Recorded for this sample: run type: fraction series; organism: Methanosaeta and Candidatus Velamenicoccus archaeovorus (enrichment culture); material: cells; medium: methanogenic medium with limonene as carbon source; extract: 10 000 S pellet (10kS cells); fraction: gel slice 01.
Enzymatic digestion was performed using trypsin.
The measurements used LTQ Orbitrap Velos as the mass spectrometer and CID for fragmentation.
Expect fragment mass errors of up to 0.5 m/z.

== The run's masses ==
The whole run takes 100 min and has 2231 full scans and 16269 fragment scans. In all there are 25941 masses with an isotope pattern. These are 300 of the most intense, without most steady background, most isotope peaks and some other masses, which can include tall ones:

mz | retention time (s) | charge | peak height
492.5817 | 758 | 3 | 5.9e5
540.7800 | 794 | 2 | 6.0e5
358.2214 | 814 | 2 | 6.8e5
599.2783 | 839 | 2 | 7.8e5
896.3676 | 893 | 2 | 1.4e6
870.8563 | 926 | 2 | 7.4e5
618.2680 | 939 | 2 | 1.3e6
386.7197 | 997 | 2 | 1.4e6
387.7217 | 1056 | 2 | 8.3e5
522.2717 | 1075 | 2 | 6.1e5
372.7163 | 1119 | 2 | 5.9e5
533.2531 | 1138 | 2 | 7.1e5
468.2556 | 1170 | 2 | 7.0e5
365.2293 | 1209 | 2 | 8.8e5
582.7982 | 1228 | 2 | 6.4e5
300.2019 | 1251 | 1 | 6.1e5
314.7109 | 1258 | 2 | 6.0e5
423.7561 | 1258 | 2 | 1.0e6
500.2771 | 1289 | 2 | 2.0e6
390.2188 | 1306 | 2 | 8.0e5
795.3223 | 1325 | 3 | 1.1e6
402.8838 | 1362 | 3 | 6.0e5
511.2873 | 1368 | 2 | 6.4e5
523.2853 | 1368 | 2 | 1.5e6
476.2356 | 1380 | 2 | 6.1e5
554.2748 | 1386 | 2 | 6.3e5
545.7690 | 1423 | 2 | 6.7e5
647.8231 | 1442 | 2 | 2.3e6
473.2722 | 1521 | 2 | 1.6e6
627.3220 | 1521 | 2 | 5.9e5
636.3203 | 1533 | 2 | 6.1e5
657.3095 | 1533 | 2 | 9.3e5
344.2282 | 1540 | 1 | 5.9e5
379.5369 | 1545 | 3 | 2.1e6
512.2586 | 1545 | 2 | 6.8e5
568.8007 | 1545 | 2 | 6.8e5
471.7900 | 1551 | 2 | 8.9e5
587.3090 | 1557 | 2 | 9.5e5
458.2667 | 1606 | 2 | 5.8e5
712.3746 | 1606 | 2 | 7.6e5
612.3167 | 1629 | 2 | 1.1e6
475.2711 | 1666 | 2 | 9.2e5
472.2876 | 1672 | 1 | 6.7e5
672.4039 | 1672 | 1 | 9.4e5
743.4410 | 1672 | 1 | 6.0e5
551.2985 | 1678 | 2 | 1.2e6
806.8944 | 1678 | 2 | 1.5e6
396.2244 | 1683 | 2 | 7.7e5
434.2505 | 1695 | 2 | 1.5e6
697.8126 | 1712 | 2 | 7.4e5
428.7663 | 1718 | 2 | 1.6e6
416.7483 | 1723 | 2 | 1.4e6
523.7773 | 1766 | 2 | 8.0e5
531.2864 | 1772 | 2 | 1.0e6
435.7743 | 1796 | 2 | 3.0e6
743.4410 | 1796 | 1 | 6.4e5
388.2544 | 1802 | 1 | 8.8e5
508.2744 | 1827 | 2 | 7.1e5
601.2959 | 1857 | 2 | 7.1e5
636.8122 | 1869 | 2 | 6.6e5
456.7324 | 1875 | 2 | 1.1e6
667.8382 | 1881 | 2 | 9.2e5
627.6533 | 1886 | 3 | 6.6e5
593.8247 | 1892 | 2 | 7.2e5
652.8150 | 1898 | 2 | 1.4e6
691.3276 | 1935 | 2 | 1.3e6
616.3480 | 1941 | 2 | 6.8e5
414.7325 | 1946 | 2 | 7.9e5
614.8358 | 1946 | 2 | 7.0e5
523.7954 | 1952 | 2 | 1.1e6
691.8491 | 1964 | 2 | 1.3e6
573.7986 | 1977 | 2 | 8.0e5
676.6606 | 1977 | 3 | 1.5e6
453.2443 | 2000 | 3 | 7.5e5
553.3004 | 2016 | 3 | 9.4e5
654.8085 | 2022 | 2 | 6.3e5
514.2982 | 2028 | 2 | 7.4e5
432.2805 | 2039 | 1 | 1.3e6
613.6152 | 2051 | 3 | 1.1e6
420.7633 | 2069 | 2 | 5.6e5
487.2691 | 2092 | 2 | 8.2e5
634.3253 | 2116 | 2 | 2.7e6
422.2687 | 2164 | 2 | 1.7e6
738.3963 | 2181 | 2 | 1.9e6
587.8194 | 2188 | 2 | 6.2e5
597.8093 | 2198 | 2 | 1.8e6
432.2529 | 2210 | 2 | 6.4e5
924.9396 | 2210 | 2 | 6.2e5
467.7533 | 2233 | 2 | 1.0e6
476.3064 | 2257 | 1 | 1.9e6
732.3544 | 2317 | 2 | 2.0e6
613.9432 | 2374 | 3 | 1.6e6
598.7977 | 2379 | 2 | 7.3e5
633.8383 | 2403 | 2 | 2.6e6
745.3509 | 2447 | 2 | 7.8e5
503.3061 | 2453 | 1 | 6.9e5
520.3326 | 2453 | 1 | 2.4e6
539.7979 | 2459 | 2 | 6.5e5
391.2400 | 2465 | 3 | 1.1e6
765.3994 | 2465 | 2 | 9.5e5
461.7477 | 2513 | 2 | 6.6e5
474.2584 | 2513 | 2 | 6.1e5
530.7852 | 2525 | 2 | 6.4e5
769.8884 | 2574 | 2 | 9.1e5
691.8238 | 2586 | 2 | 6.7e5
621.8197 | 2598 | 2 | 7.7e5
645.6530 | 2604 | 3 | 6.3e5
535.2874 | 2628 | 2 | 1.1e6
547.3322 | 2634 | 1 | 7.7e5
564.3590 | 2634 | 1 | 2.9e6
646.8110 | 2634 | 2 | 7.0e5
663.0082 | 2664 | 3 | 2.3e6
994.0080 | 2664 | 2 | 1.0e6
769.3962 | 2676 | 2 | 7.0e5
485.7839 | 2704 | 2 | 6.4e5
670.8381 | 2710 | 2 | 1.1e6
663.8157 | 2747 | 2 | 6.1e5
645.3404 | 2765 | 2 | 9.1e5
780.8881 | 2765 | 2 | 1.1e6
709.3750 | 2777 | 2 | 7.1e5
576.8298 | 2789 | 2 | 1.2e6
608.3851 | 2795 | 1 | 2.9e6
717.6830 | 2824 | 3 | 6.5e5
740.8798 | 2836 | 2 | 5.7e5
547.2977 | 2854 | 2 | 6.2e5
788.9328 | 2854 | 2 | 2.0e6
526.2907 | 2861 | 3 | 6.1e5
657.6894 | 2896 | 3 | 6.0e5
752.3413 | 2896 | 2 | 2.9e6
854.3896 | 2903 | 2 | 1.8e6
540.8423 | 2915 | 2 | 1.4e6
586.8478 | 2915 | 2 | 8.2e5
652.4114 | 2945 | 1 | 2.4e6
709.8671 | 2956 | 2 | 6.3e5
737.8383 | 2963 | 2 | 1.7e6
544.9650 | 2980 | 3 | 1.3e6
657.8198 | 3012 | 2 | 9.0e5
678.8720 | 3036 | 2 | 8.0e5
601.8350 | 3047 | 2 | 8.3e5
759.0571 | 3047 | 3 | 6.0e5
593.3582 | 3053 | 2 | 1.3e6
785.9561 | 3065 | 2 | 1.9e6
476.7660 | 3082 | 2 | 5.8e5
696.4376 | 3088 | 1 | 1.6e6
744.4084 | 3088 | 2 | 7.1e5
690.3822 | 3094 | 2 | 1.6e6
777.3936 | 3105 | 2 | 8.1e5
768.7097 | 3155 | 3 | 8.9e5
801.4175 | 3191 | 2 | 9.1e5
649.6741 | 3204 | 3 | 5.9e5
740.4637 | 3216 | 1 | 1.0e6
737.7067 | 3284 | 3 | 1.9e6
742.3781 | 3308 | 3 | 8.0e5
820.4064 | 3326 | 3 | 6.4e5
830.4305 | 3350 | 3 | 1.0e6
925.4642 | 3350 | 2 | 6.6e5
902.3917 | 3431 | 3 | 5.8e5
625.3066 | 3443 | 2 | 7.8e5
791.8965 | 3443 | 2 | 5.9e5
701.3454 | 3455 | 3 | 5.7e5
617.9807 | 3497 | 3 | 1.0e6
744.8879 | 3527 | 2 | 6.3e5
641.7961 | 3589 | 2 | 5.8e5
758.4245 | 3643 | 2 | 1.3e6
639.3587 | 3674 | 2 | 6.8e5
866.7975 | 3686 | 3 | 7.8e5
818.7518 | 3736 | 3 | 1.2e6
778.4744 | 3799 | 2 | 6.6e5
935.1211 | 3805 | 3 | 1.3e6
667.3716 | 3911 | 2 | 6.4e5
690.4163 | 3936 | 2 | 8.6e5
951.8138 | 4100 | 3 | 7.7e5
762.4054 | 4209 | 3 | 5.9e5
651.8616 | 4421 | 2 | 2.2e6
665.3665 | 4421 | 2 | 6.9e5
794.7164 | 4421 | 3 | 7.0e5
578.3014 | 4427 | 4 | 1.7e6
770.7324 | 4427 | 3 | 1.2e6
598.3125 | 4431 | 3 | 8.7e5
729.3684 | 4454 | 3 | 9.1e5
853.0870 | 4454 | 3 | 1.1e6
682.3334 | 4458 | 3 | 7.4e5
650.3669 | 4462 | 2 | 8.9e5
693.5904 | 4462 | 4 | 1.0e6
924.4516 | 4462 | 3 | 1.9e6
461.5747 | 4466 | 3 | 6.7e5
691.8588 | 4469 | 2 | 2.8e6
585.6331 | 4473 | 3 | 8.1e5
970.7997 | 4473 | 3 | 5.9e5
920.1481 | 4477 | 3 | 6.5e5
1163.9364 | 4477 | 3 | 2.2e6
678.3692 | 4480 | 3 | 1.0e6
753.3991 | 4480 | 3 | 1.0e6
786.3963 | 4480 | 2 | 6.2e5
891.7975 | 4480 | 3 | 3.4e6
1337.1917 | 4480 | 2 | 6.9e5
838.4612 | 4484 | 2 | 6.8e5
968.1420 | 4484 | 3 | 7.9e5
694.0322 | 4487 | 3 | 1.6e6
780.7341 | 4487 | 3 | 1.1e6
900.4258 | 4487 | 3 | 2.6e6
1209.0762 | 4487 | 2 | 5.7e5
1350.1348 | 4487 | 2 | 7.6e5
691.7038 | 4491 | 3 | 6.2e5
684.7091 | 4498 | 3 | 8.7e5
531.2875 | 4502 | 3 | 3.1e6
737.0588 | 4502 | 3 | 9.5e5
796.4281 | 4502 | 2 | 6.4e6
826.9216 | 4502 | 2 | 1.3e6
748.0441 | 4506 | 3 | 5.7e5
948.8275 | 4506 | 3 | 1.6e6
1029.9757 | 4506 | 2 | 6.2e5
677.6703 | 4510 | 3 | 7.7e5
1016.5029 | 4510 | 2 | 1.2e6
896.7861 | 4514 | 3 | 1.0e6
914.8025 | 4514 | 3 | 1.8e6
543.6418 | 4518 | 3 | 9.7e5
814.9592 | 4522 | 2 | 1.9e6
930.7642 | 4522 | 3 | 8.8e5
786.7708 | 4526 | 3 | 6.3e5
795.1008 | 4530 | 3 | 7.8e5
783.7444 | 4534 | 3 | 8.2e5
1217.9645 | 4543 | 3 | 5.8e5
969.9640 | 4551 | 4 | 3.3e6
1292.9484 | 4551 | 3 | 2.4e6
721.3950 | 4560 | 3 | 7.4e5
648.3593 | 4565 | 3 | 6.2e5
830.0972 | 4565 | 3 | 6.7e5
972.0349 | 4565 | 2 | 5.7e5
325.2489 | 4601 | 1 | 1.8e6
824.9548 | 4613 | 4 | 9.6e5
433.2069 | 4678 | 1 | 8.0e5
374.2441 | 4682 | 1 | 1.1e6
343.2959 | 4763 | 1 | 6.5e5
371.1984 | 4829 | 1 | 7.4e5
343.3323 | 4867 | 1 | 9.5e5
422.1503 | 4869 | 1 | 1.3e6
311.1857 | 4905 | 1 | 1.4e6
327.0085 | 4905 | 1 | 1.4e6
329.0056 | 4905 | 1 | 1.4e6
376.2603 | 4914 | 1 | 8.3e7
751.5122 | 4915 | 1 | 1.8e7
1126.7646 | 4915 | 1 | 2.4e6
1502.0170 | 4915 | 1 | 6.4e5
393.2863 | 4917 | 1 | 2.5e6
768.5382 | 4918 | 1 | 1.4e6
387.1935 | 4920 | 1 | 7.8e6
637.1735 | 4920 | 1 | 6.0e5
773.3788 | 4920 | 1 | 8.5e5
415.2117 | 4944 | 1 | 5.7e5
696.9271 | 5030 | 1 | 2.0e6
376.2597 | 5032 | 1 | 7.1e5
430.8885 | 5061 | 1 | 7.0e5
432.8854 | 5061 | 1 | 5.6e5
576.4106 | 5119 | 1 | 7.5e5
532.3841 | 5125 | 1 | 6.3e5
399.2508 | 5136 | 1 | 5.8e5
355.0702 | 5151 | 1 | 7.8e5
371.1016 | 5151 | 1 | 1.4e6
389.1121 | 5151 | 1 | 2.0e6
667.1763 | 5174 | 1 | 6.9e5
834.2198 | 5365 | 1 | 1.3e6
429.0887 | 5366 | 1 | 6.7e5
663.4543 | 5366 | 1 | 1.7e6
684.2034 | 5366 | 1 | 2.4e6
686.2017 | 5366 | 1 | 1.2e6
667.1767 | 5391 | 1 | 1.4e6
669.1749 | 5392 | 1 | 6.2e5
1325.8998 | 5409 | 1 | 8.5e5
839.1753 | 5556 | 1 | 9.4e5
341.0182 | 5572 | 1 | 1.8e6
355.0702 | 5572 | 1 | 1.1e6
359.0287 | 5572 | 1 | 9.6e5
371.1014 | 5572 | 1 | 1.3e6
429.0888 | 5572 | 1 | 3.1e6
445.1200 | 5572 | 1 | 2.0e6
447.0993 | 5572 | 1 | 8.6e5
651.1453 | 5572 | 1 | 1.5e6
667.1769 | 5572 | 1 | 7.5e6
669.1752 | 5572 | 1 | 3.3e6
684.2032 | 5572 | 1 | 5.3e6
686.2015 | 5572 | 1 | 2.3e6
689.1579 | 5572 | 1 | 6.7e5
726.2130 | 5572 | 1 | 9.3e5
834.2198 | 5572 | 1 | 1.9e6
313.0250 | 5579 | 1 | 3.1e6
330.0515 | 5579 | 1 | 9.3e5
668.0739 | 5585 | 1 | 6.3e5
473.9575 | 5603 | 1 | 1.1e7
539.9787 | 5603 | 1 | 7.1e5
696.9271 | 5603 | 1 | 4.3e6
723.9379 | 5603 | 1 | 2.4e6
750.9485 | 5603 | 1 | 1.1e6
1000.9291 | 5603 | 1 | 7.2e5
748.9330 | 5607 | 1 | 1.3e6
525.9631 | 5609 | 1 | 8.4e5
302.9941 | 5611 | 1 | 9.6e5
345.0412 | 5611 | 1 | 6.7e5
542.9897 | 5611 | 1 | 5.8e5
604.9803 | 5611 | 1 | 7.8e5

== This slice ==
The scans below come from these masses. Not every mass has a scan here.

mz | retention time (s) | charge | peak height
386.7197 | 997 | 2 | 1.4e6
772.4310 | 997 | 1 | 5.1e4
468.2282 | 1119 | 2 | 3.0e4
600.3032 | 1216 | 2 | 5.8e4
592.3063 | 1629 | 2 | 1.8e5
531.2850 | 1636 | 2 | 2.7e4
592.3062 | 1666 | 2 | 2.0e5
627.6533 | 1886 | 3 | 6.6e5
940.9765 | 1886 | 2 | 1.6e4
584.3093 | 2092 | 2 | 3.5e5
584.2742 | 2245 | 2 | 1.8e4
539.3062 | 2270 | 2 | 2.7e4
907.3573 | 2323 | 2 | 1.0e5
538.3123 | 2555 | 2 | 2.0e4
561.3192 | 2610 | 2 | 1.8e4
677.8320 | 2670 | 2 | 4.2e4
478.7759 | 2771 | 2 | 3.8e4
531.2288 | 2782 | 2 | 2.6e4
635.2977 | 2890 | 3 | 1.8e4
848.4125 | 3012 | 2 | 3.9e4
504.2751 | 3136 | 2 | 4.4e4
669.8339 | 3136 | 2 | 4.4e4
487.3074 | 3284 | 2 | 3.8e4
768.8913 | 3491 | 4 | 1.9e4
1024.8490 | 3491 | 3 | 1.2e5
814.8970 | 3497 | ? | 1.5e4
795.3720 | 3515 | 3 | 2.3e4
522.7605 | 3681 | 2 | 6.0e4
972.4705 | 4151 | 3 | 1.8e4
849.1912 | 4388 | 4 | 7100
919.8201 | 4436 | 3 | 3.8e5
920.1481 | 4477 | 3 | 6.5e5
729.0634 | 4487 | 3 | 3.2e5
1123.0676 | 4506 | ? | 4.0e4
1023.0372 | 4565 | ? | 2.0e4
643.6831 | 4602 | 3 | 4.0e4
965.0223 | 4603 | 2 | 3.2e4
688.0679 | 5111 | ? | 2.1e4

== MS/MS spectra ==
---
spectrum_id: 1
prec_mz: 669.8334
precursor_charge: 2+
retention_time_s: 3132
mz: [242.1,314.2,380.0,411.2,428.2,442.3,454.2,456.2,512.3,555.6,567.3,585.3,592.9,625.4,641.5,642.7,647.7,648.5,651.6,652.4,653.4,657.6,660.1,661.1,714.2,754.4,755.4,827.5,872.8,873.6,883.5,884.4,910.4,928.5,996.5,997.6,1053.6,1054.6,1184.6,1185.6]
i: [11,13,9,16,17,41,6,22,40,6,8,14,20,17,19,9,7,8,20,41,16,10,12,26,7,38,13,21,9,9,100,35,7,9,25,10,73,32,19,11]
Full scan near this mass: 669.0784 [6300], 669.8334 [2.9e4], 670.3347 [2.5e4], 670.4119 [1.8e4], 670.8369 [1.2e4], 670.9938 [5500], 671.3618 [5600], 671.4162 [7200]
Candidate sequences: {"GPMGLEELTTYK": "very strong"}
Assignments: y7 at 883.5 | y9 at 1053.6 | y7(2+) at 442.3 | y4 at 512.3 | y6 at 754.4 | y7 isotope at 884.4 | y9 isotope at 1054.6 | precursor-H2O(2+) at 661.1 | y8 at 996.5 | b5 at 456.2 | b8 at 827.5 | y10(2+) at 592.9 | y11(2+) at 641.5 | y10 at 1184.6 | a5 at 428.2 | y5 at 625.4 | y3 at 411.2 | b6 at 585.3 | y6 isotope at 755.4 | y10 isotope at 1185.6 | y8 isotope at 997.6 | b9 at 928.5 | b6-H2O at 567.3 | b7 at 714.2 | b9-H2O at 910.4

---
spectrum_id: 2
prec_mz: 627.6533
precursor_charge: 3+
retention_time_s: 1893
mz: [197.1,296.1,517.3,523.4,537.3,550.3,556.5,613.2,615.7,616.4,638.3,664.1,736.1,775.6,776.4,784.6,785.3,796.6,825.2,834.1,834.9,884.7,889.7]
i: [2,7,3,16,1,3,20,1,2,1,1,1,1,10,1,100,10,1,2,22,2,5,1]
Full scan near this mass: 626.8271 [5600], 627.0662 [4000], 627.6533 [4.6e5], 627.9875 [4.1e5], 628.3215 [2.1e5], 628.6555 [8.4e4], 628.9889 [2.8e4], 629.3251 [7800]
Candidate sequences: {"ITVPSTDRNTGTTGTGFR": "strong"}
Assignments: y15(2+) at 784.6 | y16(2+) at 834.1 | y16(3+) at 556.5 | y15(3+) at 523.4 | y15-H2O(2+) at 775.6 | b3-H2O at 296.1 | y17(2+) at 884.7 | y16-H2O(3+) at 550.3 | y15-H2O(3+) at 517.3

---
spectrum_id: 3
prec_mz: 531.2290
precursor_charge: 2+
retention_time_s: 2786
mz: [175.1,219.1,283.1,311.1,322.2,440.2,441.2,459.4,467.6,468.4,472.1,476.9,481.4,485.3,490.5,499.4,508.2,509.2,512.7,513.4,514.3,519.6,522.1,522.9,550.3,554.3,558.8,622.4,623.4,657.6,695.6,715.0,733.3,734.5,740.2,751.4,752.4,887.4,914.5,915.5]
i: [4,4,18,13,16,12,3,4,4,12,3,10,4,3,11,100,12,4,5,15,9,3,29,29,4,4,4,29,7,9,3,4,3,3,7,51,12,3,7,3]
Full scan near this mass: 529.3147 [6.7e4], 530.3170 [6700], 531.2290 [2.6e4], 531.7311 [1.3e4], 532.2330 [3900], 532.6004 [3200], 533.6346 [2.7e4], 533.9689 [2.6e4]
Candidate sequences: {"M[+15.9949]YENWFR": "very strong"}
Assignments: y5 at 751.4 | y4 at 622.4 | precursor-H2O(2+) at 522.1 | a2 at 283.1 | y2 at 322.2 | b2 at 311.1 | y5 isotope at 752.4 | y3 at 508.2 | b3 at 440.2 | b5 at 740.2 | y4 isotope at 623.4 | y6 at 914.5 | y1 at 175.1 | y3 isotope at 509.2 | b4 at 554.3 | b6 at 887.4 | b3 isotope at 441.2 | y5-H2O at 733.3 | y6 isotope at 915.5

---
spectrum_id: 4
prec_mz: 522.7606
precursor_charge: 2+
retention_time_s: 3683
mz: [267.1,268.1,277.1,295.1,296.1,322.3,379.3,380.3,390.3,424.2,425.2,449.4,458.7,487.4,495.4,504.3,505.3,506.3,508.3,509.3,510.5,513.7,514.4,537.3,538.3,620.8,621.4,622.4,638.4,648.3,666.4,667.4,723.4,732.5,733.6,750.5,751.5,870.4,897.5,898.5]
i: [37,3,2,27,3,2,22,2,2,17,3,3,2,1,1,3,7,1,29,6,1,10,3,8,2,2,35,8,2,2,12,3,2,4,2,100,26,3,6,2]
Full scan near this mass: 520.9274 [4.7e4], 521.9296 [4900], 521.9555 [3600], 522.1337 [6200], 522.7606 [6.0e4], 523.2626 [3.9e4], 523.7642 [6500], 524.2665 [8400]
Candidate sequences: {"FFELEGFR": "very strong"}
Assignments: y6 at 750.5 | a2 at 267.1 | y5 at 621.4 | y4 at 508.3 | b2 at 295.1 | y6 isotope at 751.5 | y3 at 379.3 | b3 at 424.2 | b5 at 666.4 | precursor-H2O(2+) at 513.7 | b4 at 537.3 | y5 isotope at 622.4 | y7 at 897.5 | y6-H2O at 732.5 | y7(2+) at 449.4 | b3 isotope at 425.2 | b7 at 870.4 | b5 isotope at 667.4 | y3 isotope at 380.3 | y2 at 322.3 | y7 isotope at 898.5 | a5 at 638.4 | b4 isotope at 538.3 | b2-H2O at 277.1 | y6-H2O isotope at 733.6 | b6 at 723.4

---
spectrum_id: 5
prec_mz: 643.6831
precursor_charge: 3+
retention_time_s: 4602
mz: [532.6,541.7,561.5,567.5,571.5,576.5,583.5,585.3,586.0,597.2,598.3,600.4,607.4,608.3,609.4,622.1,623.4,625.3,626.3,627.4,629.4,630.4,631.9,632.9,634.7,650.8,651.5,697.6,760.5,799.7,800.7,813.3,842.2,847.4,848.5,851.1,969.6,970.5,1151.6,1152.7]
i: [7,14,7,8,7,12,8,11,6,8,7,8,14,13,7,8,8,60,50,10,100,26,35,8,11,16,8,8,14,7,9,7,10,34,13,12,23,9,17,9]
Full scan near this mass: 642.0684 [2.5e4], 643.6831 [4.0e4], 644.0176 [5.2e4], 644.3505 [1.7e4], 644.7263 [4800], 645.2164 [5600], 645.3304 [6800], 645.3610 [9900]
Candidate sequences: {"DLTQDLLGLLSMPNIASK": "very strong"}
Assignments: y6 at 629.4 | y8 at 847.4 | y6 isotope at 630.4 | b9 at 969.6 | b11-H2O at 1151.6 | b12(2+) at 650.8 | y7 at 760.5 | b10(2+) at 541.7 | y16(2+) at 851.1 | b11-H2O(2+) at 576.5 | b11(2+) at 585.3 | y16-H2O(2+) at 842.2 | b11-H2O isotope at 1152.7 | y15(2+) at 800.7 | b9 isotope at 970.5 | b15(2+) at 813.3 | b7 at 799.7

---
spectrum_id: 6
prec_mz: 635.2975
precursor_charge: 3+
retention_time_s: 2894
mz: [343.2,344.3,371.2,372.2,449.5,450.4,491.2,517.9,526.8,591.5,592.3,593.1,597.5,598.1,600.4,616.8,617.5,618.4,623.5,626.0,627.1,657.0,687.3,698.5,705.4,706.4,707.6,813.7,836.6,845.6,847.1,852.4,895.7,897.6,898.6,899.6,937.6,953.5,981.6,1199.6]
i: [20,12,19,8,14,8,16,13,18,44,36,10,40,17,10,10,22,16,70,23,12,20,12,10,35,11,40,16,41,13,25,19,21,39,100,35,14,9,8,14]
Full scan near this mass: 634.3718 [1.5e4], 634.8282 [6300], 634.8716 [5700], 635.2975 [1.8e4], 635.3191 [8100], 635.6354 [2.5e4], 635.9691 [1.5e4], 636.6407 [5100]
Candidate sequences: {"LTATDGQTYTFITDNDK": "strong"}
Assignments: b11-H2O(2+) at 591.5 | b13(2+) at 707.6 | y5 at 592.3 | y6 at 705.4 | b12(2+) at 657.0 | y7 at 852.4 | b10(2+) at 526.8 | y4 at 491.2 | b11 at 1199.6 | b10-H2O(2+) at 517.9 | y15(2+) at 845.6 | b7 at 687.3 | y6 isotope at 706.4 | b11(2+) or y10-H2O(2+) at 600.4 | y5 isotope at 593.1 | b13-H2O(2+) at 698.5 | y8 at 953.5

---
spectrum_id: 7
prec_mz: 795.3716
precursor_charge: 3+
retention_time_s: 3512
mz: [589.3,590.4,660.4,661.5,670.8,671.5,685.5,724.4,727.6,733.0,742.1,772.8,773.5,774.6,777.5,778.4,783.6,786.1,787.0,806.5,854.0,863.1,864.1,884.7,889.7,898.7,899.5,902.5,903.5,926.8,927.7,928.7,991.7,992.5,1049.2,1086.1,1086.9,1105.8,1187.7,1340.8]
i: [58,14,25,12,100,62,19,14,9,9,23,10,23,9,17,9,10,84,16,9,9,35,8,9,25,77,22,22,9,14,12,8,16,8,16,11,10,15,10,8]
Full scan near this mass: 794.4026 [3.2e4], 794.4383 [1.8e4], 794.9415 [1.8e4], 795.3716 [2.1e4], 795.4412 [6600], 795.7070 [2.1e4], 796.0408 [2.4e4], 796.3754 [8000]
Candidate sequences: {"M[+15.9949]AHEDGIGVGDVGDIEIAGEDIR": "very strong"}
Assignments: b18(2+) at 898.7 | y5 at 589.3 | b17(2+) at 863.1 | b18-H2O(2+) at 889.7 | y6 at 660.4 | y7 at 773.5 | b15(2+) at 742.1 | y8 at 902.5 | b14(2+) at 685.5 | b21(2+) at 1049.2 | b20(2+) at 991.7 | b22(2+) at 1105.8 | b19(2+) at 926.8 | y5 isotope at 590.4 | y6 isotope at 661.5 | y11 at 1187.7 | y8 isotope at 903.5 | b15-H2O(2+) at 733.0 | y7 isotope at 774.6 | b16(2+) at 806.5 | b17-H2O(2+) at 854.0

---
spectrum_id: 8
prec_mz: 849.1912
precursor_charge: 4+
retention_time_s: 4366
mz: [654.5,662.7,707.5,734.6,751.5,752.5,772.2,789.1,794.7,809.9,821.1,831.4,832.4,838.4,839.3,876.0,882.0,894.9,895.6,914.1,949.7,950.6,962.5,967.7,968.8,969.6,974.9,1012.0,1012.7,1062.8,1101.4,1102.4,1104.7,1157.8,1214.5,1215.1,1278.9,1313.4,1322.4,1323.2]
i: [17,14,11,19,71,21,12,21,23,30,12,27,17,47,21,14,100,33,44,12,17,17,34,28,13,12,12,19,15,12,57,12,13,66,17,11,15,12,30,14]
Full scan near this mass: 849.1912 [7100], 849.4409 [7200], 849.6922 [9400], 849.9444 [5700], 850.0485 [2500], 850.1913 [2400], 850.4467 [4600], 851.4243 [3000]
Candidate sequences: {"DKEPIREVSDEDYVLPSIDLLESPPPVSVR": "strong"}
Assignments: b23(3+) at 882.0 | y7 at 751.5 | b20(2+) at 1157.8 | b19(2+) at 1101.4 | y8 at 838.4 | b15(2+) at 894.9 | b21(3+) at 809.9 | b23(2+) at 1322.4 | y9 or b8 at 967.7 | y7 isotope at 752.5 | b13(2+) at 789.1 | y8 isotope at 839.3 | y7-NH3 or b19(3+) at 734.6 | y6 at 654.5 | b8-H2O or y9-H2O at 949.7 | y22(2+) or b21(2+) at 1214.5 | b22(2+) at 1278.9 | b23-H2O(2+) at 1313.4 | b12(2+) at 707.5

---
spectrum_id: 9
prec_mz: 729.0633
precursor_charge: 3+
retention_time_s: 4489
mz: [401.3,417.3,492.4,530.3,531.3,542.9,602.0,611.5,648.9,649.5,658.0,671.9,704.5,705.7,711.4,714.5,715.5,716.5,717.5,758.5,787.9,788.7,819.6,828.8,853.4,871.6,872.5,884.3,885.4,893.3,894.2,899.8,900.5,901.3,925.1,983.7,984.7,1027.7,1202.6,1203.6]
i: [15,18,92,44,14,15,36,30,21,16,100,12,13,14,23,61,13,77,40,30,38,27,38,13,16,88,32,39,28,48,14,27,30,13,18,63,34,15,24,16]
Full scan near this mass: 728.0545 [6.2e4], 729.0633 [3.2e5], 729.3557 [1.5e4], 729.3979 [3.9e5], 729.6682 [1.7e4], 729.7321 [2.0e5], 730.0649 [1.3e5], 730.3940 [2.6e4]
Candidate sequences: {"LSEAPIFIDDTPGISVLELR": "strong"}
Assignments: y12(2+) at 658.0 | y9(2+) at 492.4 | b8 at 871.6 | y6 at 716.5 | y9 at 983.7 | y13(2+) at 714.5 | y16(2+) at 893.3 | y4 at 530.3 | y6 isotope at 717.5 | b16-H2O(2+) at 819.6 | y14(2+) at 787.9 | b11(2+) at 602.0 | y9 isotope at 984.7 | b8 isotope at 872.5 | b7 at 758.5 | b6 at 611.5 | b11 at 1202.6 | y12-H2O(2+) at 648.9 | y3 at 417.3 | b11 isotope at 1203.6 | b4 at 401.3 | y19-H2O(2+) at 1027.7 | y4 isotope at 531.3 | b16(2+) at 828.8

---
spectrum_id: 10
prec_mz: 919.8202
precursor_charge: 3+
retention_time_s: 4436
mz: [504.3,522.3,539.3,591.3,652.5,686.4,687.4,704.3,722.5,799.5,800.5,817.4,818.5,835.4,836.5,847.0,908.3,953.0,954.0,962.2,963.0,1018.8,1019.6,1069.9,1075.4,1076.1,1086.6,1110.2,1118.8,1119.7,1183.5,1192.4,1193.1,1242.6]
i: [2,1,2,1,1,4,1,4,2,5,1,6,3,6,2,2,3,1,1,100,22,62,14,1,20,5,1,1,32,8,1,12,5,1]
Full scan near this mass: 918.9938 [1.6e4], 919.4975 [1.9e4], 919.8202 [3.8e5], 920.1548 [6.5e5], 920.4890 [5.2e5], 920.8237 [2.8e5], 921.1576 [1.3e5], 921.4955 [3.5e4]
Candidate sequences: {"SDATFSILPTPVITIDKPNGSEIWR": "strong"}
Assignments: y17(2+) at 962.2 | y18(2+) at 1018.8 | y20(2+) at 1118.8 | y19(2+) at 1075.4 | y21(2+) at 1192.4 | b8 at 835.4 | b8-H2O at 817.4 | b7-H2O at 704.3 | b8-H2O isotope at 818.5

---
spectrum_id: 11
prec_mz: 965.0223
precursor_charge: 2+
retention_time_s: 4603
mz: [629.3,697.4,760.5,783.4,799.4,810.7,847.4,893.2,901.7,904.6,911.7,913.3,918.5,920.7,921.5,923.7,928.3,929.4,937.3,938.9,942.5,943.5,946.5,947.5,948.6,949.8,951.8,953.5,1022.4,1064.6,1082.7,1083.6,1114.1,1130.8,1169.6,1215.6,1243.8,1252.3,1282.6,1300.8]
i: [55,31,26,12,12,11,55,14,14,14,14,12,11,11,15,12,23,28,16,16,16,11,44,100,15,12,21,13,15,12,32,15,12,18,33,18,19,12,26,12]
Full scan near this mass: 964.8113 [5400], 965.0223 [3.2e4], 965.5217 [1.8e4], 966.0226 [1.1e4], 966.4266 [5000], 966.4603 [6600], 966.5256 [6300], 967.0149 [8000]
The same neutral mass as scan 5, in a different charge state and at about the same time. The peaks in common include scan 5's b7, y6, y7 and y8.
Candidate sequences: {"DLTQDLLGLLSMPNIASK": "strong"}
Assignments: y8 at 847.4 | y6 at 629.3 | b11 at 1169.6 | b10 at 1082.7 | y7 at 760.5 | b12-H2O at 1282.6 | y12 at 1243.8 | y11 at 1130.8 | b10 isotope at 1083.6 | b10-H2O at 1064.6 | b7 at 799.4 | b12 at 1300.8

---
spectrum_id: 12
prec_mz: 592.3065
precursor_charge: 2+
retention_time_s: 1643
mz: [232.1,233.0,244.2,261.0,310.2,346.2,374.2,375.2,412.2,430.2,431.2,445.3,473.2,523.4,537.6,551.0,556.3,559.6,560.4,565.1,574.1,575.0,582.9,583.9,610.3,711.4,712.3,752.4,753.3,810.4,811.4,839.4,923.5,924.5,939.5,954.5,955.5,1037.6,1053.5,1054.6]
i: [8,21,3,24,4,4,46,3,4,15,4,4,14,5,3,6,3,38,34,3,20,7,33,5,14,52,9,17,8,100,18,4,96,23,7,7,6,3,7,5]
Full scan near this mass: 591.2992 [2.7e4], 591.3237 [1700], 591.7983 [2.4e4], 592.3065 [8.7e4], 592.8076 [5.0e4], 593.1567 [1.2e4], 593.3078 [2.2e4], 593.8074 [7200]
Candidate sequences: {"M[+15.9949]IIVTSSTGMK": "very strong"}
Assignments: y8 at 810.4 | y9 at 923.5 | y7 at 711.4 | b3 at 374.2 | precursor-H2O(2+) at 582.9 | b2 at 261.0 | y9 isotope at 924.5 | a2 at 233.0 | y8 isotope at 811.4 | y6 at 610.3 | b4 at 473.2 | y7 isotope at 712.3 | y5 at 523.4 | a4 at 445.3 | a3 at 346.2 | b3 isotope at 375.2 | b5-H2O at 556.3 | b10 at 1037.6

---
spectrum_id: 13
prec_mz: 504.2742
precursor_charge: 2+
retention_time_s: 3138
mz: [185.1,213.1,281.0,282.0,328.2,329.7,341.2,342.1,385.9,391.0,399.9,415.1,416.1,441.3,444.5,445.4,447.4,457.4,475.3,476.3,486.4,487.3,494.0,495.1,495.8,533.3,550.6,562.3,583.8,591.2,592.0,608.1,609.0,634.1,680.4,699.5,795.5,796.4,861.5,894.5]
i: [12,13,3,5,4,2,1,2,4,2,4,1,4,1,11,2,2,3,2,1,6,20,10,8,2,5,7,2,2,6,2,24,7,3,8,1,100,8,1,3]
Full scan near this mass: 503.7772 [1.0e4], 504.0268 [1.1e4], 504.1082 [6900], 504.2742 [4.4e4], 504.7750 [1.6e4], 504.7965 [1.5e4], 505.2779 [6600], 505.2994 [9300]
Candidate sequences: {"LVDFSDALK": "very strong"}
Assignments: y7 at 795.5 | b2 at 213.1 | a2 at 185.1 | y6 at 680.4 | y7 isotope at 796.4 | y5 at 533.3 | b3 at 328.2 | y8 at 894.5 | b4 at 475.3 | b5 at 562.3 | b8 at 861.5

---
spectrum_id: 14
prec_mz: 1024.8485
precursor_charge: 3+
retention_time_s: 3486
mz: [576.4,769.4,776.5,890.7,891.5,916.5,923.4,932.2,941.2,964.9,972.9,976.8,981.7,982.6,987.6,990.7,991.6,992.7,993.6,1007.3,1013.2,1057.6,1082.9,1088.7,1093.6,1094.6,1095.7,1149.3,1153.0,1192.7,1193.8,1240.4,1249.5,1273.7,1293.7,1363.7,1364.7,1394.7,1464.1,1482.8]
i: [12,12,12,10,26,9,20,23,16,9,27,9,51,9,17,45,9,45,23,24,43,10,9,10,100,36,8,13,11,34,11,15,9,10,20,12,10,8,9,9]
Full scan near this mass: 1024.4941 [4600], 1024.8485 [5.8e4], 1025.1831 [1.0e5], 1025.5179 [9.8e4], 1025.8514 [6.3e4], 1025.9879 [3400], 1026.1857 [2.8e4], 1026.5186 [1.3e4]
Candidate sequences: {"LRDIGVDFATGGAGSSSSTTVTTDSITQSLK": "very strong"}
Assignments: y10 at 1093.6 | b21-H2O(2+) at 981.7 | y9 at 992.7 | b21(2+) at 990.7 | y10 isotope at 1094.6 | y11 at 1192.7 | y8 at 891.5 | b20-H2O(2+) at 932.2 | y9 isotope at 993.6 | y12 at 1293.7 | b9 at 987.6 | b20(2+) at 941.2 | b24(2+) at 1149.3 | b28(2+) at 1363.7 | y7 at 776.5 | y5 at 576.4 | b7 at 769.4 | y11 isotope at 1193.8 | y24(2+) at 1153.0 | b10 at 1088.7 | b19(2+) at 890.7 | b13 at 1273.7 | b30(2+) at 1464.1 | y20(2+) at 964.9 | b26(2+) at 1249.5 | b8 at 916.5 | y13 at 1394.7

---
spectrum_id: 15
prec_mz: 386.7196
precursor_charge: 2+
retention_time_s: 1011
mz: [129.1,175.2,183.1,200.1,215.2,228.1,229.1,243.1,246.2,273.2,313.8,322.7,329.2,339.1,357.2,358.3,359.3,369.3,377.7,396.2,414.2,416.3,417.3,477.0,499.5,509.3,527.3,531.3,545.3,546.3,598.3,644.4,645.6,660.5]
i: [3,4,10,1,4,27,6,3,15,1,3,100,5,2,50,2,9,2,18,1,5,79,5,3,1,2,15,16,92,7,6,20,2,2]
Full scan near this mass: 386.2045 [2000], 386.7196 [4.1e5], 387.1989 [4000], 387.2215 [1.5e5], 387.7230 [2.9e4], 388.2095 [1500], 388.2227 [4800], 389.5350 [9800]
Candidate sequences: {"GAVEGIAR": "very strong"}
Assignments: y6(2+) at 322.7 | y5 at 545.3 | y4 at 416.3 | b4 at 357.2 | b3 at 228.1 | y6 at 644.4 | precursor-H2O(2+) at 377.7 | b6 at 527.3 | y2 at 246.2 | y3 at 359.3 | y5 isotope at 546.3 | b7 at 598.3 | y4 isotope at 417.3 | a4 at 329.2 | b5 at 414.2 | y1 at 175.2 | b2 at 129.1 | b6-H2O at 509.3 | b4-H2O at 339.1 | b4 isotope at 358.3 | y6 isotope at 645.6 | a3 at 200.1 | b5-H2O at 396.2

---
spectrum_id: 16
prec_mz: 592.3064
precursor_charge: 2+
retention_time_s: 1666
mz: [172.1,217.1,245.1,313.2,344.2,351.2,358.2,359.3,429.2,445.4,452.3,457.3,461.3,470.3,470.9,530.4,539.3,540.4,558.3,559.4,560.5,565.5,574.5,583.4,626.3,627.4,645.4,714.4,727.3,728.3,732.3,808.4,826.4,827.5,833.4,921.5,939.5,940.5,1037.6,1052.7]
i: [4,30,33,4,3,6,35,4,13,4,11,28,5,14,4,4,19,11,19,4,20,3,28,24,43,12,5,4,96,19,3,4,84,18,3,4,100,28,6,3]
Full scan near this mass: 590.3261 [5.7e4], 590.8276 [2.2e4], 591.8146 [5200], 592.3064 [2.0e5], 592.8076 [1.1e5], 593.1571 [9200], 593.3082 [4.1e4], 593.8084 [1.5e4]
Candidate sequences: {"MIIVTSSTGM[+15.9949]K": "very strong"}
Assignments: y9 at 939.5 | y7 at 727.3 | y8 at 826.4 | y6 at 626.3 | b3 at 358.2 | b2 at 245.1 | a2 at 217.1 | b4 at 457.3 | y9 isotope at 940.5 | precursor-H2O(2+) at 583.4 | y7 isotope at 728.3 | y5 at 539.3 | b5 at 558.3 | y8 isotope at 827.5 | y9(2+) at 470.3 | a4 at 429.2 | y4 at 452.3 | y3 at 351.2 | b10 at 1037.6 | y9-H2O(2+) at 461.3 | b6 at 645.4 | b7-H2O at 714.4 | b5 isotope at 559.4 | y9-H2O at 921.5 | y8-H2O at 808.4 | b3 isotope at 359.3 | a5 at 530.4 | b8 at 833.4 | b7 at 732.3 | y10 at 1052.7

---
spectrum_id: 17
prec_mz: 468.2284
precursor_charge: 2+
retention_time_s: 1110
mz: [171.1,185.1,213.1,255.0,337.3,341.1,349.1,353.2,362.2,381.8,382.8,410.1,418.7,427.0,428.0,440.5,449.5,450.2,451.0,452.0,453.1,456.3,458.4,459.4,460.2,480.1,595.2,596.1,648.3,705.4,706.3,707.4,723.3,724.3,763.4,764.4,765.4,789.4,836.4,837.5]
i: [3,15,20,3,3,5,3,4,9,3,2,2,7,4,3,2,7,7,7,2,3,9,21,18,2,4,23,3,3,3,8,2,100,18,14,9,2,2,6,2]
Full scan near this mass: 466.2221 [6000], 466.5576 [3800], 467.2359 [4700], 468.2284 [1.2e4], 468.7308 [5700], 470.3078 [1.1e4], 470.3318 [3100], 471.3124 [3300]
Candidate sequences: {"VLQDMSDK": "very strong"}
Assignments: y6 at 723.3 | y5 at 595.2 | b2 at 213.1 | y6 isotope at 724.3 | a2 at 185.1 | y6(2+) at 362.2 | b4 at 456.3 | y6-NH3 at 706.3 | y7(2+) at 418.7 | y7 at 836.4 | b3 at 341.1 | y4 at 480.1 | y5 isotope at 596.1 | y6-H2O at 705.4 | y3 at 349.1 | b7 at 789.4 | y7 isotope at 837.5 | y6-NH3 isotope at 707.4

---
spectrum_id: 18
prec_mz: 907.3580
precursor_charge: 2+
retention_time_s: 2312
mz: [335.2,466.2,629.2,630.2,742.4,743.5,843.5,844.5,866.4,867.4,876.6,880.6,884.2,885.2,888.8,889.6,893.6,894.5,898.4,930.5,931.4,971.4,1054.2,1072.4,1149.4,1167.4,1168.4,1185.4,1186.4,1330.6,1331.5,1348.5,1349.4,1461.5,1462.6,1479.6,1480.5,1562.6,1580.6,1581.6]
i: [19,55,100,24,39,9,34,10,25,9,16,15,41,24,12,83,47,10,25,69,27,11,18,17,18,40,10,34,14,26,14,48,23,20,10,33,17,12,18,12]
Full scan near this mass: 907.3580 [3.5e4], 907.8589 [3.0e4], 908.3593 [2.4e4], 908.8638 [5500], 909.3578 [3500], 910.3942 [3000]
Candidate sequences: no reliable match

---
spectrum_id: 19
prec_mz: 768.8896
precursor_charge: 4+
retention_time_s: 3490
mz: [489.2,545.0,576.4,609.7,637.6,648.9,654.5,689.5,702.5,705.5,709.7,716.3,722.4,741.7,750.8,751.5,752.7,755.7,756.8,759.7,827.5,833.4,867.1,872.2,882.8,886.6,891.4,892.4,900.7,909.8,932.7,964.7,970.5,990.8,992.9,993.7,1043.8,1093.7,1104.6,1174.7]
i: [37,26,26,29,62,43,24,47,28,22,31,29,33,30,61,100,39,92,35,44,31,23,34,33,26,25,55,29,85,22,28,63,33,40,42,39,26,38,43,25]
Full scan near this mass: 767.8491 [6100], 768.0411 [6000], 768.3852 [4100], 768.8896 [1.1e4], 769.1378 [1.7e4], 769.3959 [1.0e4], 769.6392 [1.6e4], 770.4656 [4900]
The same neutral mass as scan 14, at another charge and at about the same time. Recurring here: scan 14's b21(2+), y5, y8, y10 and y20(2+).
Candidate sequences: {"LRDIGVDFATGGAGSSSSTTVTTDSITQSLK": "strong"}
Assignments: y18(2+) at 900.7 | y20(2+) at 964.7 | b13(2+) at 637.6 | y8 at 891.4 | y6 at 689.5 | y21(2+) or y9 at 992.9 | b21(2+) at 990.8 | y10 at 1093.7 | y17(2+) at 872.2 | b15(2+) at 709.7 | y14(2+) at 741.7 | y8 isotope at 892.4 | y5 at 576.4 | b10(2+) at 545.0 | y22(2+) at 1043.8 | y11-H2O or a12 at 1174.7 | b6 at 654.5

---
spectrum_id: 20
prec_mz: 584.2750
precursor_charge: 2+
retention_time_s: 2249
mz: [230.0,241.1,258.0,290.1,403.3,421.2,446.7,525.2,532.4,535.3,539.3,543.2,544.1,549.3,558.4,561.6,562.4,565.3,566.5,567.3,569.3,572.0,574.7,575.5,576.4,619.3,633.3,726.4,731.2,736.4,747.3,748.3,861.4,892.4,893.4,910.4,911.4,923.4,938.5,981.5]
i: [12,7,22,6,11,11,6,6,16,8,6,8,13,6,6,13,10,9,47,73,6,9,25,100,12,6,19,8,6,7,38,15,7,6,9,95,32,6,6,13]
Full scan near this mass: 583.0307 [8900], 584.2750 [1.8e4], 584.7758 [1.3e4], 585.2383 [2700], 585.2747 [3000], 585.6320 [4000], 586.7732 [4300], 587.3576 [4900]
Candidate sequences: {"WAYNTEIDR": "very strong"}
Assignments: precursor-H2O(2+) at 575.5 | y7 at 910.4 | y6 at 747.3 | y7 isotope at 911.4 | b2 at 258.0 | y5 at 633.3 | y4 at 532.4 | y8 at 981.5 | a2 at 230.0 | b3 at 421.2 | y3 at 403.3 | y7-NH3 at 893.4 | b4 at 535.3 | b2-NH3 at 241.1 | b7-NH3 at 861.4 | y2 at 290.1 | y7-H2O(2+) at 446.7 | y7-H2O at 892.4 | b5-NH3 at 619.3

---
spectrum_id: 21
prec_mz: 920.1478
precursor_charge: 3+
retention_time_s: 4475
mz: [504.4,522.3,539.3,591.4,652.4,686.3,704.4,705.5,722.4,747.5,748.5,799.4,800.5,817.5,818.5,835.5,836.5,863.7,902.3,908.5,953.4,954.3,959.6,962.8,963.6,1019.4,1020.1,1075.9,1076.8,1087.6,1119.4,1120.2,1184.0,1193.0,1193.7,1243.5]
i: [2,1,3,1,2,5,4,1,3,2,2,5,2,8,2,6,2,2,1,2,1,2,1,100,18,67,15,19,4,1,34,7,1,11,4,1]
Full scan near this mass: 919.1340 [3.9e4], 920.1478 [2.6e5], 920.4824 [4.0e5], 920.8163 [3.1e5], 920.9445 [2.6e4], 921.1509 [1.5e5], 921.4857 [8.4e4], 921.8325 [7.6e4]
Candidate sequences: {"SDATFSILPTPVITIDKPN[+0.9840]GSEIWR": "moderate"}
Assignments: y17(2+) at 962.8 | y18(2+) at 1019.4 | y20(2+) at 1119.4 | y19(2+) at 1075.9 | y21(2+) at 1193.0 | b8-H2O at 817.5 | b8 at 835.5 | b7-H2O at 704.4 | b7 at 722.4 | b8-H2O isotope at 818.5 | y6 at 747.5 | b8 isotope at 836.5 | b7-H2O isotope at 705.5

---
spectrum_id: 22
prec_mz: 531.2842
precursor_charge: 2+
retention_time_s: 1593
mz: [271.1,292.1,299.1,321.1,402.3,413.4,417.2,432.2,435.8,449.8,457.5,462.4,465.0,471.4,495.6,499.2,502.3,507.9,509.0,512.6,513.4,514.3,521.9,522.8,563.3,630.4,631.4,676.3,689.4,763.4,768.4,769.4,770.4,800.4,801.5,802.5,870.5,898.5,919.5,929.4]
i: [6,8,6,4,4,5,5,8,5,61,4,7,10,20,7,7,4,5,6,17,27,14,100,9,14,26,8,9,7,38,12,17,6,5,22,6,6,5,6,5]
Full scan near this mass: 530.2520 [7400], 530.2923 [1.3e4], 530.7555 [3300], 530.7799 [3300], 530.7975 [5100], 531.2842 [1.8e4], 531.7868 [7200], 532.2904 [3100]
Candidate sequences: {"YPGNPVISSK": "moderate"}
Assignments: precursor-H2O(2+) at 521.9 | y9(2+) at 449.8 | y6 at 630.4 | y8 at 801.5 | b4 at 432.2 | y6 isotope at 631.4 | y8 isotope at 802.5 | y4-NH3 at 417.2 | a8 at 800.4 | y3 at 321.1

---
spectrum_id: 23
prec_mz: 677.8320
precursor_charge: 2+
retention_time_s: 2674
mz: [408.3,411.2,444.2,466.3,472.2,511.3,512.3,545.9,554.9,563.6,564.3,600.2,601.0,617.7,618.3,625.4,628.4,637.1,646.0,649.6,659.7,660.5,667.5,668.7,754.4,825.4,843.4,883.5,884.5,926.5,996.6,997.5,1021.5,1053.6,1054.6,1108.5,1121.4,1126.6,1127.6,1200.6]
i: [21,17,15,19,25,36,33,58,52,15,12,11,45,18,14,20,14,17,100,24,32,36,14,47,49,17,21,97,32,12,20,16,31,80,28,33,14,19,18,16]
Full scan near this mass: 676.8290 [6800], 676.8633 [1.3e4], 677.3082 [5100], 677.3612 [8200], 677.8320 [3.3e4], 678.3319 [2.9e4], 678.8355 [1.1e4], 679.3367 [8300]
Relative to scan 1, the neutral mass is about 16.00 Da heavier. Shared peaks include that scan's y3, y4, y5, y6, y7, y8 and y9. Moved by the same mass, divided by the ion's charge: scan 1's b5 to 472.2, b8 to 843.4, y10 to 1200.6, y10(2+) to 601.0, y11(2+) to 649.6.
Candidate sequences: {"GPM[+15.9949]GLEELTTYK": "very strong"}
Assignments: y7 at 883.5 | y9 at 1053.6 | y6 at 754.4 | precursor-H2O(2+) at 668.7 | y10(2+) at 601.0 | y4 at 512.3 | y7 isotope at 884.5 | y9 isotope at 1054.6 | b5 at 472.2 | y11(2+) at 649.6 | b8 at 843.4 | y5 at 625.4 | y8 at 996.6 | y3 at 411.2 | b8-H2O at 825.4 | y8 isotope at 997.5 | y10 at 1200.6 | a5 at 444.2 | b9-H2O at 926.5

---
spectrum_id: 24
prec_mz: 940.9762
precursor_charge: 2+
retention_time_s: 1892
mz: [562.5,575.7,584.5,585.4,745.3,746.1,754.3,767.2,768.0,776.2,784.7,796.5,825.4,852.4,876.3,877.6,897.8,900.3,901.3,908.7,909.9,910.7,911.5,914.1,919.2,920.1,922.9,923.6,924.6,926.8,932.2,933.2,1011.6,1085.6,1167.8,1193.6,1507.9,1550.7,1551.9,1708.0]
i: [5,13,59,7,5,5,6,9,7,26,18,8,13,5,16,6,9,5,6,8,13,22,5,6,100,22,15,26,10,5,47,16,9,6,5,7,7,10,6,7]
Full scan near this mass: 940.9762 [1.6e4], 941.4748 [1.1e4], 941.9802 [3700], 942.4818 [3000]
Candidate sequences: {"ITVPSTDRNTGTTGTGFR": "strong"}
Assignments: y11(2+) at 584.5 | precursor-H2O(2+) at 932.2 | y15(2+) at 784.7 | y11-H2O(2+) at 575.7 | y15-NH3 at 1550.7 | y9 at 897.8 | y10 at 1011.6 | y8 at 796.5 | y15-NH3 isotope at 1551.9 | b10 at 1085.6 | y11 at 1167.8 | b8-H2O at 852.4

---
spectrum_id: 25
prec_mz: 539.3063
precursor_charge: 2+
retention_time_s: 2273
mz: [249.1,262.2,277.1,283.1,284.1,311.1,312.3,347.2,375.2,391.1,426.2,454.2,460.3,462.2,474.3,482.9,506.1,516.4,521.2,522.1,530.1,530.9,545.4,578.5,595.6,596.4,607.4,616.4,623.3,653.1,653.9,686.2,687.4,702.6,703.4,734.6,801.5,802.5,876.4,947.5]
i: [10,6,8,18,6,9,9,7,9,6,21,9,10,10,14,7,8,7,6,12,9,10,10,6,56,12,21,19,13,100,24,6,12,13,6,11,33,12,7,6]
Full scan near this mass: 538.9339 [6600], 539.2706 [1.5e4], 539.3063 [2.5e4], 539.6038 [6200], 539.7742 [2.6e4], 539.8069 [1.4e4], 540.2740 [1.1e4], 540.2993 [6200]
Candidate sequences: {"IYNAAAVLSR": "very strong"}
Assignments: y8 at 801.5 | y6 at 616.4 | y4 at 474.3 | y7 at 687.4 | y8 isotope at 802.5 | y5 at 545.4 | a2 at 249.1 | b4 at 462.2 | y3 at 375.2 | precursor-H2O(2+) at 530.1 | b2 at 277.1 | b5-NH3 at 516.4 | y9(2+) at 482.9 | y9-NH3 at 947.5 | b7 at 703.4 | y2 at 262.2 | b3 at 391.1

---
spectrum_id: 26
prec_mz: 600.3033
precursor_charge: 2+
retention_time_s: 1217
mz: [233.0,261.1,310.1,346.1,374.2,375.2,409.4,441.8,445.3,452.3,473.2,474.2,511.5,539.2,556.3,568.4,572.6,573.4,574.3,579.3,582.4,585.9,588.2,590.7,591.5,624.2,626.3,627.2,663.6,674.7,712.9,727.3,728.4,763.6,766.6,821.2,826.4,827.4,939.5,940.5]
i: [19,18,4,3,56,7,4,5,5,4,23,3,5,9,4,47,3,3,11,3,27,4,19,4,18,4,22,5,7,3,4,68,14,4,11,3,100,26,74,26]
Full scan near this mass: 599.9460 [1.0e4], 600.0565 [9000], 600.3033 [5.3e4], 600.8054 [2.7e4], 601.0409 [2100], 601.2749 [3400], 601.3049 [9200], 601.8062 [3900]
Compared with scan 12, the neutral mass is about 15.99 Da heavier. Shared peaks include that scan's b2, b3 and b4. Shifted by that mass: scan 12's y5 to 539.2, y6 to 626.3, y7 to 727.3, y8 to 826.4, y9 to 939.5.
Candidate sequences: {"M[+15.9949]IIVTSSTGM[+15.9949]K": "very strong"}
Assignments: y8 at 826.4 | y9 at 939.5 | y7 at 727.3 | b3 at 374.2 | y8 isotope at 827.4 | y9 isotope at 940.5 | b4 at 473.2 | y6 at 626.3 | a2 at 233.0 | b2 at 261.1 | precursor-H2O(2+) at 591.5 | y7 isotope at 728.4 | b5 at 574.3 | y5 at 539.2 | b3 isotope at 375.2 | a4 at 445.3 | y6 isotope at 627.2 | b5-H2O at 556.3 | y4 at 452.3 | a3 at 346.1 | b4 isotope at 474.2

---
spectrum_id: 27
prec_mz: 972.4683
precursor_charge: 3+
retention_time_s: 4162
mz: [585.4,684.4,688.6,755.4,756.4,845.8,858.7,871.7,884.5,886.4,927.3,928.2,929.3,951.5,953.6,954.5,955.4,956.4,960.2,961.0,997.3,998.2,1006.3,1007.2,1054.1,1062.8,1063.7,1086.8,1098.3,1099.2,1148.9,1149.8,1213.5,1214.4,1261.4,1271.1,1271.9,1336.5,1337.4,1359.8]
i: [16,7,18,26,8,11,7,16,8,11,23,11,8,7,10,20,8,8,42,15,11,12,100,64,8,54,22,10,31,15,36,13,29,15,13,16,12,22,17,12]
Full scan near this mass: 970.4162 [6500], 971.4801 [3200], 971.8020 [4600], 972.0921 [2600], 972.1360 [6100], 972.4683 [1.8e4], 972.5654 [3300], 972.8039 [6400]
Candidate sequences: {"QNMDETALGTYQADAIWVYRPDLSR isolated at M+2": "strong", "QNMDETALGTYQ[+0.9840]ADAIWVYRPDLSR isolated at M+1": "very weak"}
Deamidation and a 13C precursor both add about 1 Da.
Assignments, taking the likeliest candidate: y17(2+) at 1006.3 | y18(2+) at 1062.8 | b9 at 960.2 | y20(2+) at 1148.9 | y19(2+) at 1098.3 | y21(2+) at 1213.5 | y15(2+) at 927.3 | y23(2+) at 1336.5 | y11(2+) at 688.6 | y22(2+) at 1271.1 | b9 isotope at 961.0 | b8-NH3 at 886.4 | y14(2+) at 845.8

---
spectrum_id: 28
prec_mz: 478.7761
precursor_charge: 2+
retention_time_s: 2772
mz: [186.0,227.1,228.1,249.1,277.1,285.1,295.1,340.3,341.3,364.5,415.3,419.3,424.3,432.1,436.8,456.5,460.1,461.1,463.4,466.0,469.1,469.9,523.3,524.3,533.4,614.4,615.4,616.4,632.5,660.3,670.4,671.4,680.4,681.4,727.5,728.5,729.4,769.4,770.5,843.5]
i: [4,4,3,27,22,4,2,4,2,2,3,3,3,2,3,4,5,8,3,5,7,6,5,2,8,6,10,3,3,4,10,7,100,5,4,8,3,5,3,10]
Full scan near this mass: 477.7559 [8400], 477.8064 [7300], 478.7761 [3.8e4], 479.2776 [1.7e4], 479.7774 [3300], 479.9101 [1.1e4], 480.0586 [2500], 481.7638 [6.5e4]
Candidate sequences: {"IYFSVISK": "strong"}
Assignments: y6 at 680.4 | a2 at 249.1 | b2 at 277.1 | y7 at 843.5 | y5 at 533.4 | y6 isotope at 681.4 | b3 at 424.3

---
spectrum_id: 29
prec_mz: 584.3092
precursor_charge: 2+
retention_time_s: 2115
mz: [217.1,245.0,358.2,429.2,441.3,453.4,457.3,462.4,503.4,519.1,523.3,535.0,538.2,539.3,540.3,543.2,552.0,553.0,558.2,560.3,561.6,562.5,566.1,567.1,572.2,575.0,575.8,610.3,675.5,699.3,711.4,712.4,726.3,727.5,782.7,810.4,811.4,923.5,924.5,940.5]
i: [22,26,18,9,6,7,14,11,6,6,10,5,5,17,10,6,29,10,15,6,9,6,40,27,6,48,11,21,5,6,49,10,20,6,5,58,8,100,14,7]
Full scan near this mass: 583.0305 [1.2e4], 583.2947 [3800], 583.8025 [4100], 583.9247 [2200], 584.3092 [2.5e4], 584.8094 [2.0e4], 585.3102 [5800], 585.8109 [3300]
Relative to scan 16, this peptide measures about 15.99 Da lighter. The peaks in common include that scan's b2, b3, b4 and b5. Shifted by that mass: scan 16's y5 to 523.3, y6 to 610.3, y7 to 711.4, y8 to 810.4, y9 to 923.5.
Candidate sequences: {"MIIVTSSTGMK": "very strong"}
Assignments: y9 at 923.5 | y8 at 810.4 | y7 at 711.4 | precursor-H2O(2+) at 575.0 | b2 at 245.0 | a2 at 217.1 | y6 at 610.3 | b3 at 358.2 | b5 at 558.2 | b4 at 457.3 | y9 isotope at 924.5 | y9(2+) at 462.4 | y5 at 523.3 | y7 isotope at 712.4 | a4 at 429.2 | y8 isotope at 811.4 | y9-H2O(2+) at 453.4 | y10(2+) at 519.1

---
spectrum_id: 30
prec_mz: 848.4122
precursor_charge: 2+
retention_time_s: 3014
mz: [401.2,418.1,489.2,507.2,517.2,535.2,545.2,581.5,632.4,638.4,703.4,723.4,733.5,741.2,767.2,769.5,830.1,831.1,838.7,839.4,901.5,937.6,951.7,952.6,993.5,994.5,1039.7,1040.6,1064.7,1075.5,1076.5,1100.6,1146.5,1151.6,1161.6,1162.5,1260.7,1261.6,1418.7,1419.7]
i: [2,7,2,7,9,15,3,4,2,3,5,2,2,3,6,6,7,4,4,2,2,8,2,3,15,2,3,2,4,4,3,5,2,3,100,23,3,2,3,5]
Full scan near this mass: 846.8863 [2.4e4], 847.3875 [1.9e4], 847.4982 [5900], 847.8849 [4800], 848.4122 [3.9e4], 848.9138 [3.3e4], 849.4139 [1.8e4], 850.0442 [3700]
Candidate sequences: {"RMGLSVTM[+15.9949]ITGDNER": "weak"}
Assignments: a5 at 517.2 | y3 at 418.1 | b5 at 545.2 | b12-H2O at 1260.7 | y10 at 1151.6 | b11-NH3 at 1146.5 | y3-NH3 at 401.2

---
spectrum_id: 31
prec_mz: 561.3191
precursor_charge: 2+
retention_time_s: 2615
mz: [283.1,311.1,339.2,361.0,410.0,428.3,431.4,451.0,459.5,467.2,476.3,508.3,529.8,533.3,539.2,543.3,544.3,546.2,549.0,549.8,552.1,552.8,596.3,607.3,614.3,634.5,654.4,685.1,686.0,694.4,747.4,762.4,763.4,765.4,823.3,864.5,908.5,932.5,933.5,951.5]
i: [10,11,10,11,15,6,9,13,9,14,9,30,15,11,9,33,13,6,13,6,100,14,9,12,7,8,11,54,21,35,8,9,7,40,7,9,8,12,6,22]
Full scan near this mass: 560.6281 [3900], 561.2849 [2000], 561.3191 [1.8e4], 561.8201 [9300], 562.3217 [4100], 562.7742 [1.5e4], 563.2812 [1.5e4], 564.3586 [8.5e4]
Candidate sequences: {"VASVASVFVSR": "very strong"}
Assignments: precursor-H2O(2+) at 552.1 | y7 at 765.4 | y6 at 694.4 | y4 at 508.3 | y9 at 951.5 | y5 at 607.3 | b4-H2O at 339.2 | y9(2+) at 476.3 | b7-H2O at 596.3 | y8 at 864.5 | y7-H2O at 747.4 | b7 at 614.3 | b5 at 428.3

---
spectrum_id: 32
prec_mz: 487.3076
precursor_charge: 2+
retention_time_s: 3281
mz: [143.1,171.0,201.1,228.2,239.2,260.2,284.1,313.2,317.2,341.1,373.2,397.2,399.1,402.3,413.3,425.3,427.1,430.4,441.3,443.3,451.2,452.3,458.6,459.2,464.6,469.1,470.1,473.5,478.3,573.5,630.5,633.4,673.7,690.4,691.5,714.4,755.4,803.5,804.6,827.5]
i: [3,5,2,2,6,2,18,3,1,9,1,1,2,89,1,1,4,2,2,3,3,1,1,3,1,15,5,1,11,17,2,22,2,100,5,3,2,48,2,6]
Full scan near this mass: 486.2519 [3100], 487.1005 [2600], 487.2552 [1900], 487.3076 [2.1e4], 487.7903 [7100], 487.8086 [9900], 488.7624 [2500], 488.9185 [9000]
Candidate sequences: {"GLIGPYLLK": "very strong"}
Assignments: y6 at 690.4 | y7(2+) at 402.3 | y7 at 803.5 | y5 at 633.4 | b3 at 284.1 | precursor-H2O(2+) at 478.3 | b4 at 341.1 | b8 at 827.5 | b2 at 171.0 | y6 isotope at 691.5 | b7 at 714.4 | a4 at 313.2 | a2 at 143.1 | y2 at 260.2 | y7 isotope at 804.6

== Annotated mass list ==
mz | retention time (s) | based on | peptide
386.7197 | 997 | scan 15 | GAVEGIAR
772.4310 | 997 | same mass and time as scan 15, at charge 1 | GAVEGIAR
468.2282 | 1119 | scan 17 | VLQDMSDK
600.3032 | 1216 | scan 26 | M[+15.9949]IIVTSSTGM[+15.9949]K
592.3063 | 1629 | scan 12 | M[+15.9949]IIVTSSTGMK
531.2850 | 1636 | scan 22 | YPGNPVISSK (uncertain)
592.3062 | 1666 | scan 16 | MIIVTSSTGM[+15.9949]K
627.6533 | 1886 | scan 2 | ITVPSTDRNTGTTGTGFR
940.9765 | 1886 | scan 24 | ITVPSTDRNTGTTGTGFR
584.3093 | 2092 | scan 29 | MIIVTSSTGMK
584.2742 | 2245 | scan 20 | WAYNTEIDR
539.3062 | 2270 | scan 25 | IYNAAAVLSR
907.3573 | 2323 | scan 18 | unknown
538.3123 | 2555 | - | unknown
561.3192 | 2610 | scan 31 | VASVASVFVSR
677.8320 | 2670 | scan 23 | GPM[+15.9949]GLEELTTYK
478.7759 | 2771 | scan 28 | IYFSVISK
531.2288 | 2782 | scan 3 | M[+15.9949]YENWFR
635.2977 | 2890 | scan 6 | LTATDGQTYTFITDNDK
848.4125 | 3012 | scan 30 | RMGLSVTM[+15.9949]ITGDNER (uncertain)
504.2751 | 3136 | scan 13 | LVDFSDALK
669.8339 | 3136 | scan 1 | GPMGLEELTTYK
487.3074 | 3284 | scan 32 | GLIGPYLLK
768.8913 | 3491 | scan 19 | LRDIGVDFATGGAGSSSSTTVTTDSITQSLK
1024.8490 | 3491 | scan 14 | LRDIGVDFATGGAGSSSSTTVTTDSITQSLK
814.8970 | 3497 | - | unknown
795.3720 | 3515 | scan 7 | M[+15.9949]AHEDGIGVGDVGDIEIAGEDIR
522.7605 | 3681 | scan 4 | FFELEGFR
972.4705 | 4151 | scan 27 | QNMDETALGTYQADAIWVYRPDLSR isolated at M+2
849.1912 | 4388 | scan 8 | DKEPIREVSDEDYVLPSIDLLESPPPVSVR
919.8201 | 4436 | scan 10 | SDATFSILPTPVITIDKPNGSEIWR
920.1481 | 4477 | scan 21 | SDATFSILPTPVITIDKPN[+0.9840]GSEIWR (uncertain)
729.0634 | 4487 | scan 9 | LSEAPIFIDDTPGISVLELR
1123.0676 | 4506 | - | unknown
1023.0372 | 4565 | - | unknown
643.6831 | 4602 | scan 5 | DLTQDLLGLLSMPNIASK
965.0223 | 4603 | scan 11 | DLTQDLLGLLSMPNIASK
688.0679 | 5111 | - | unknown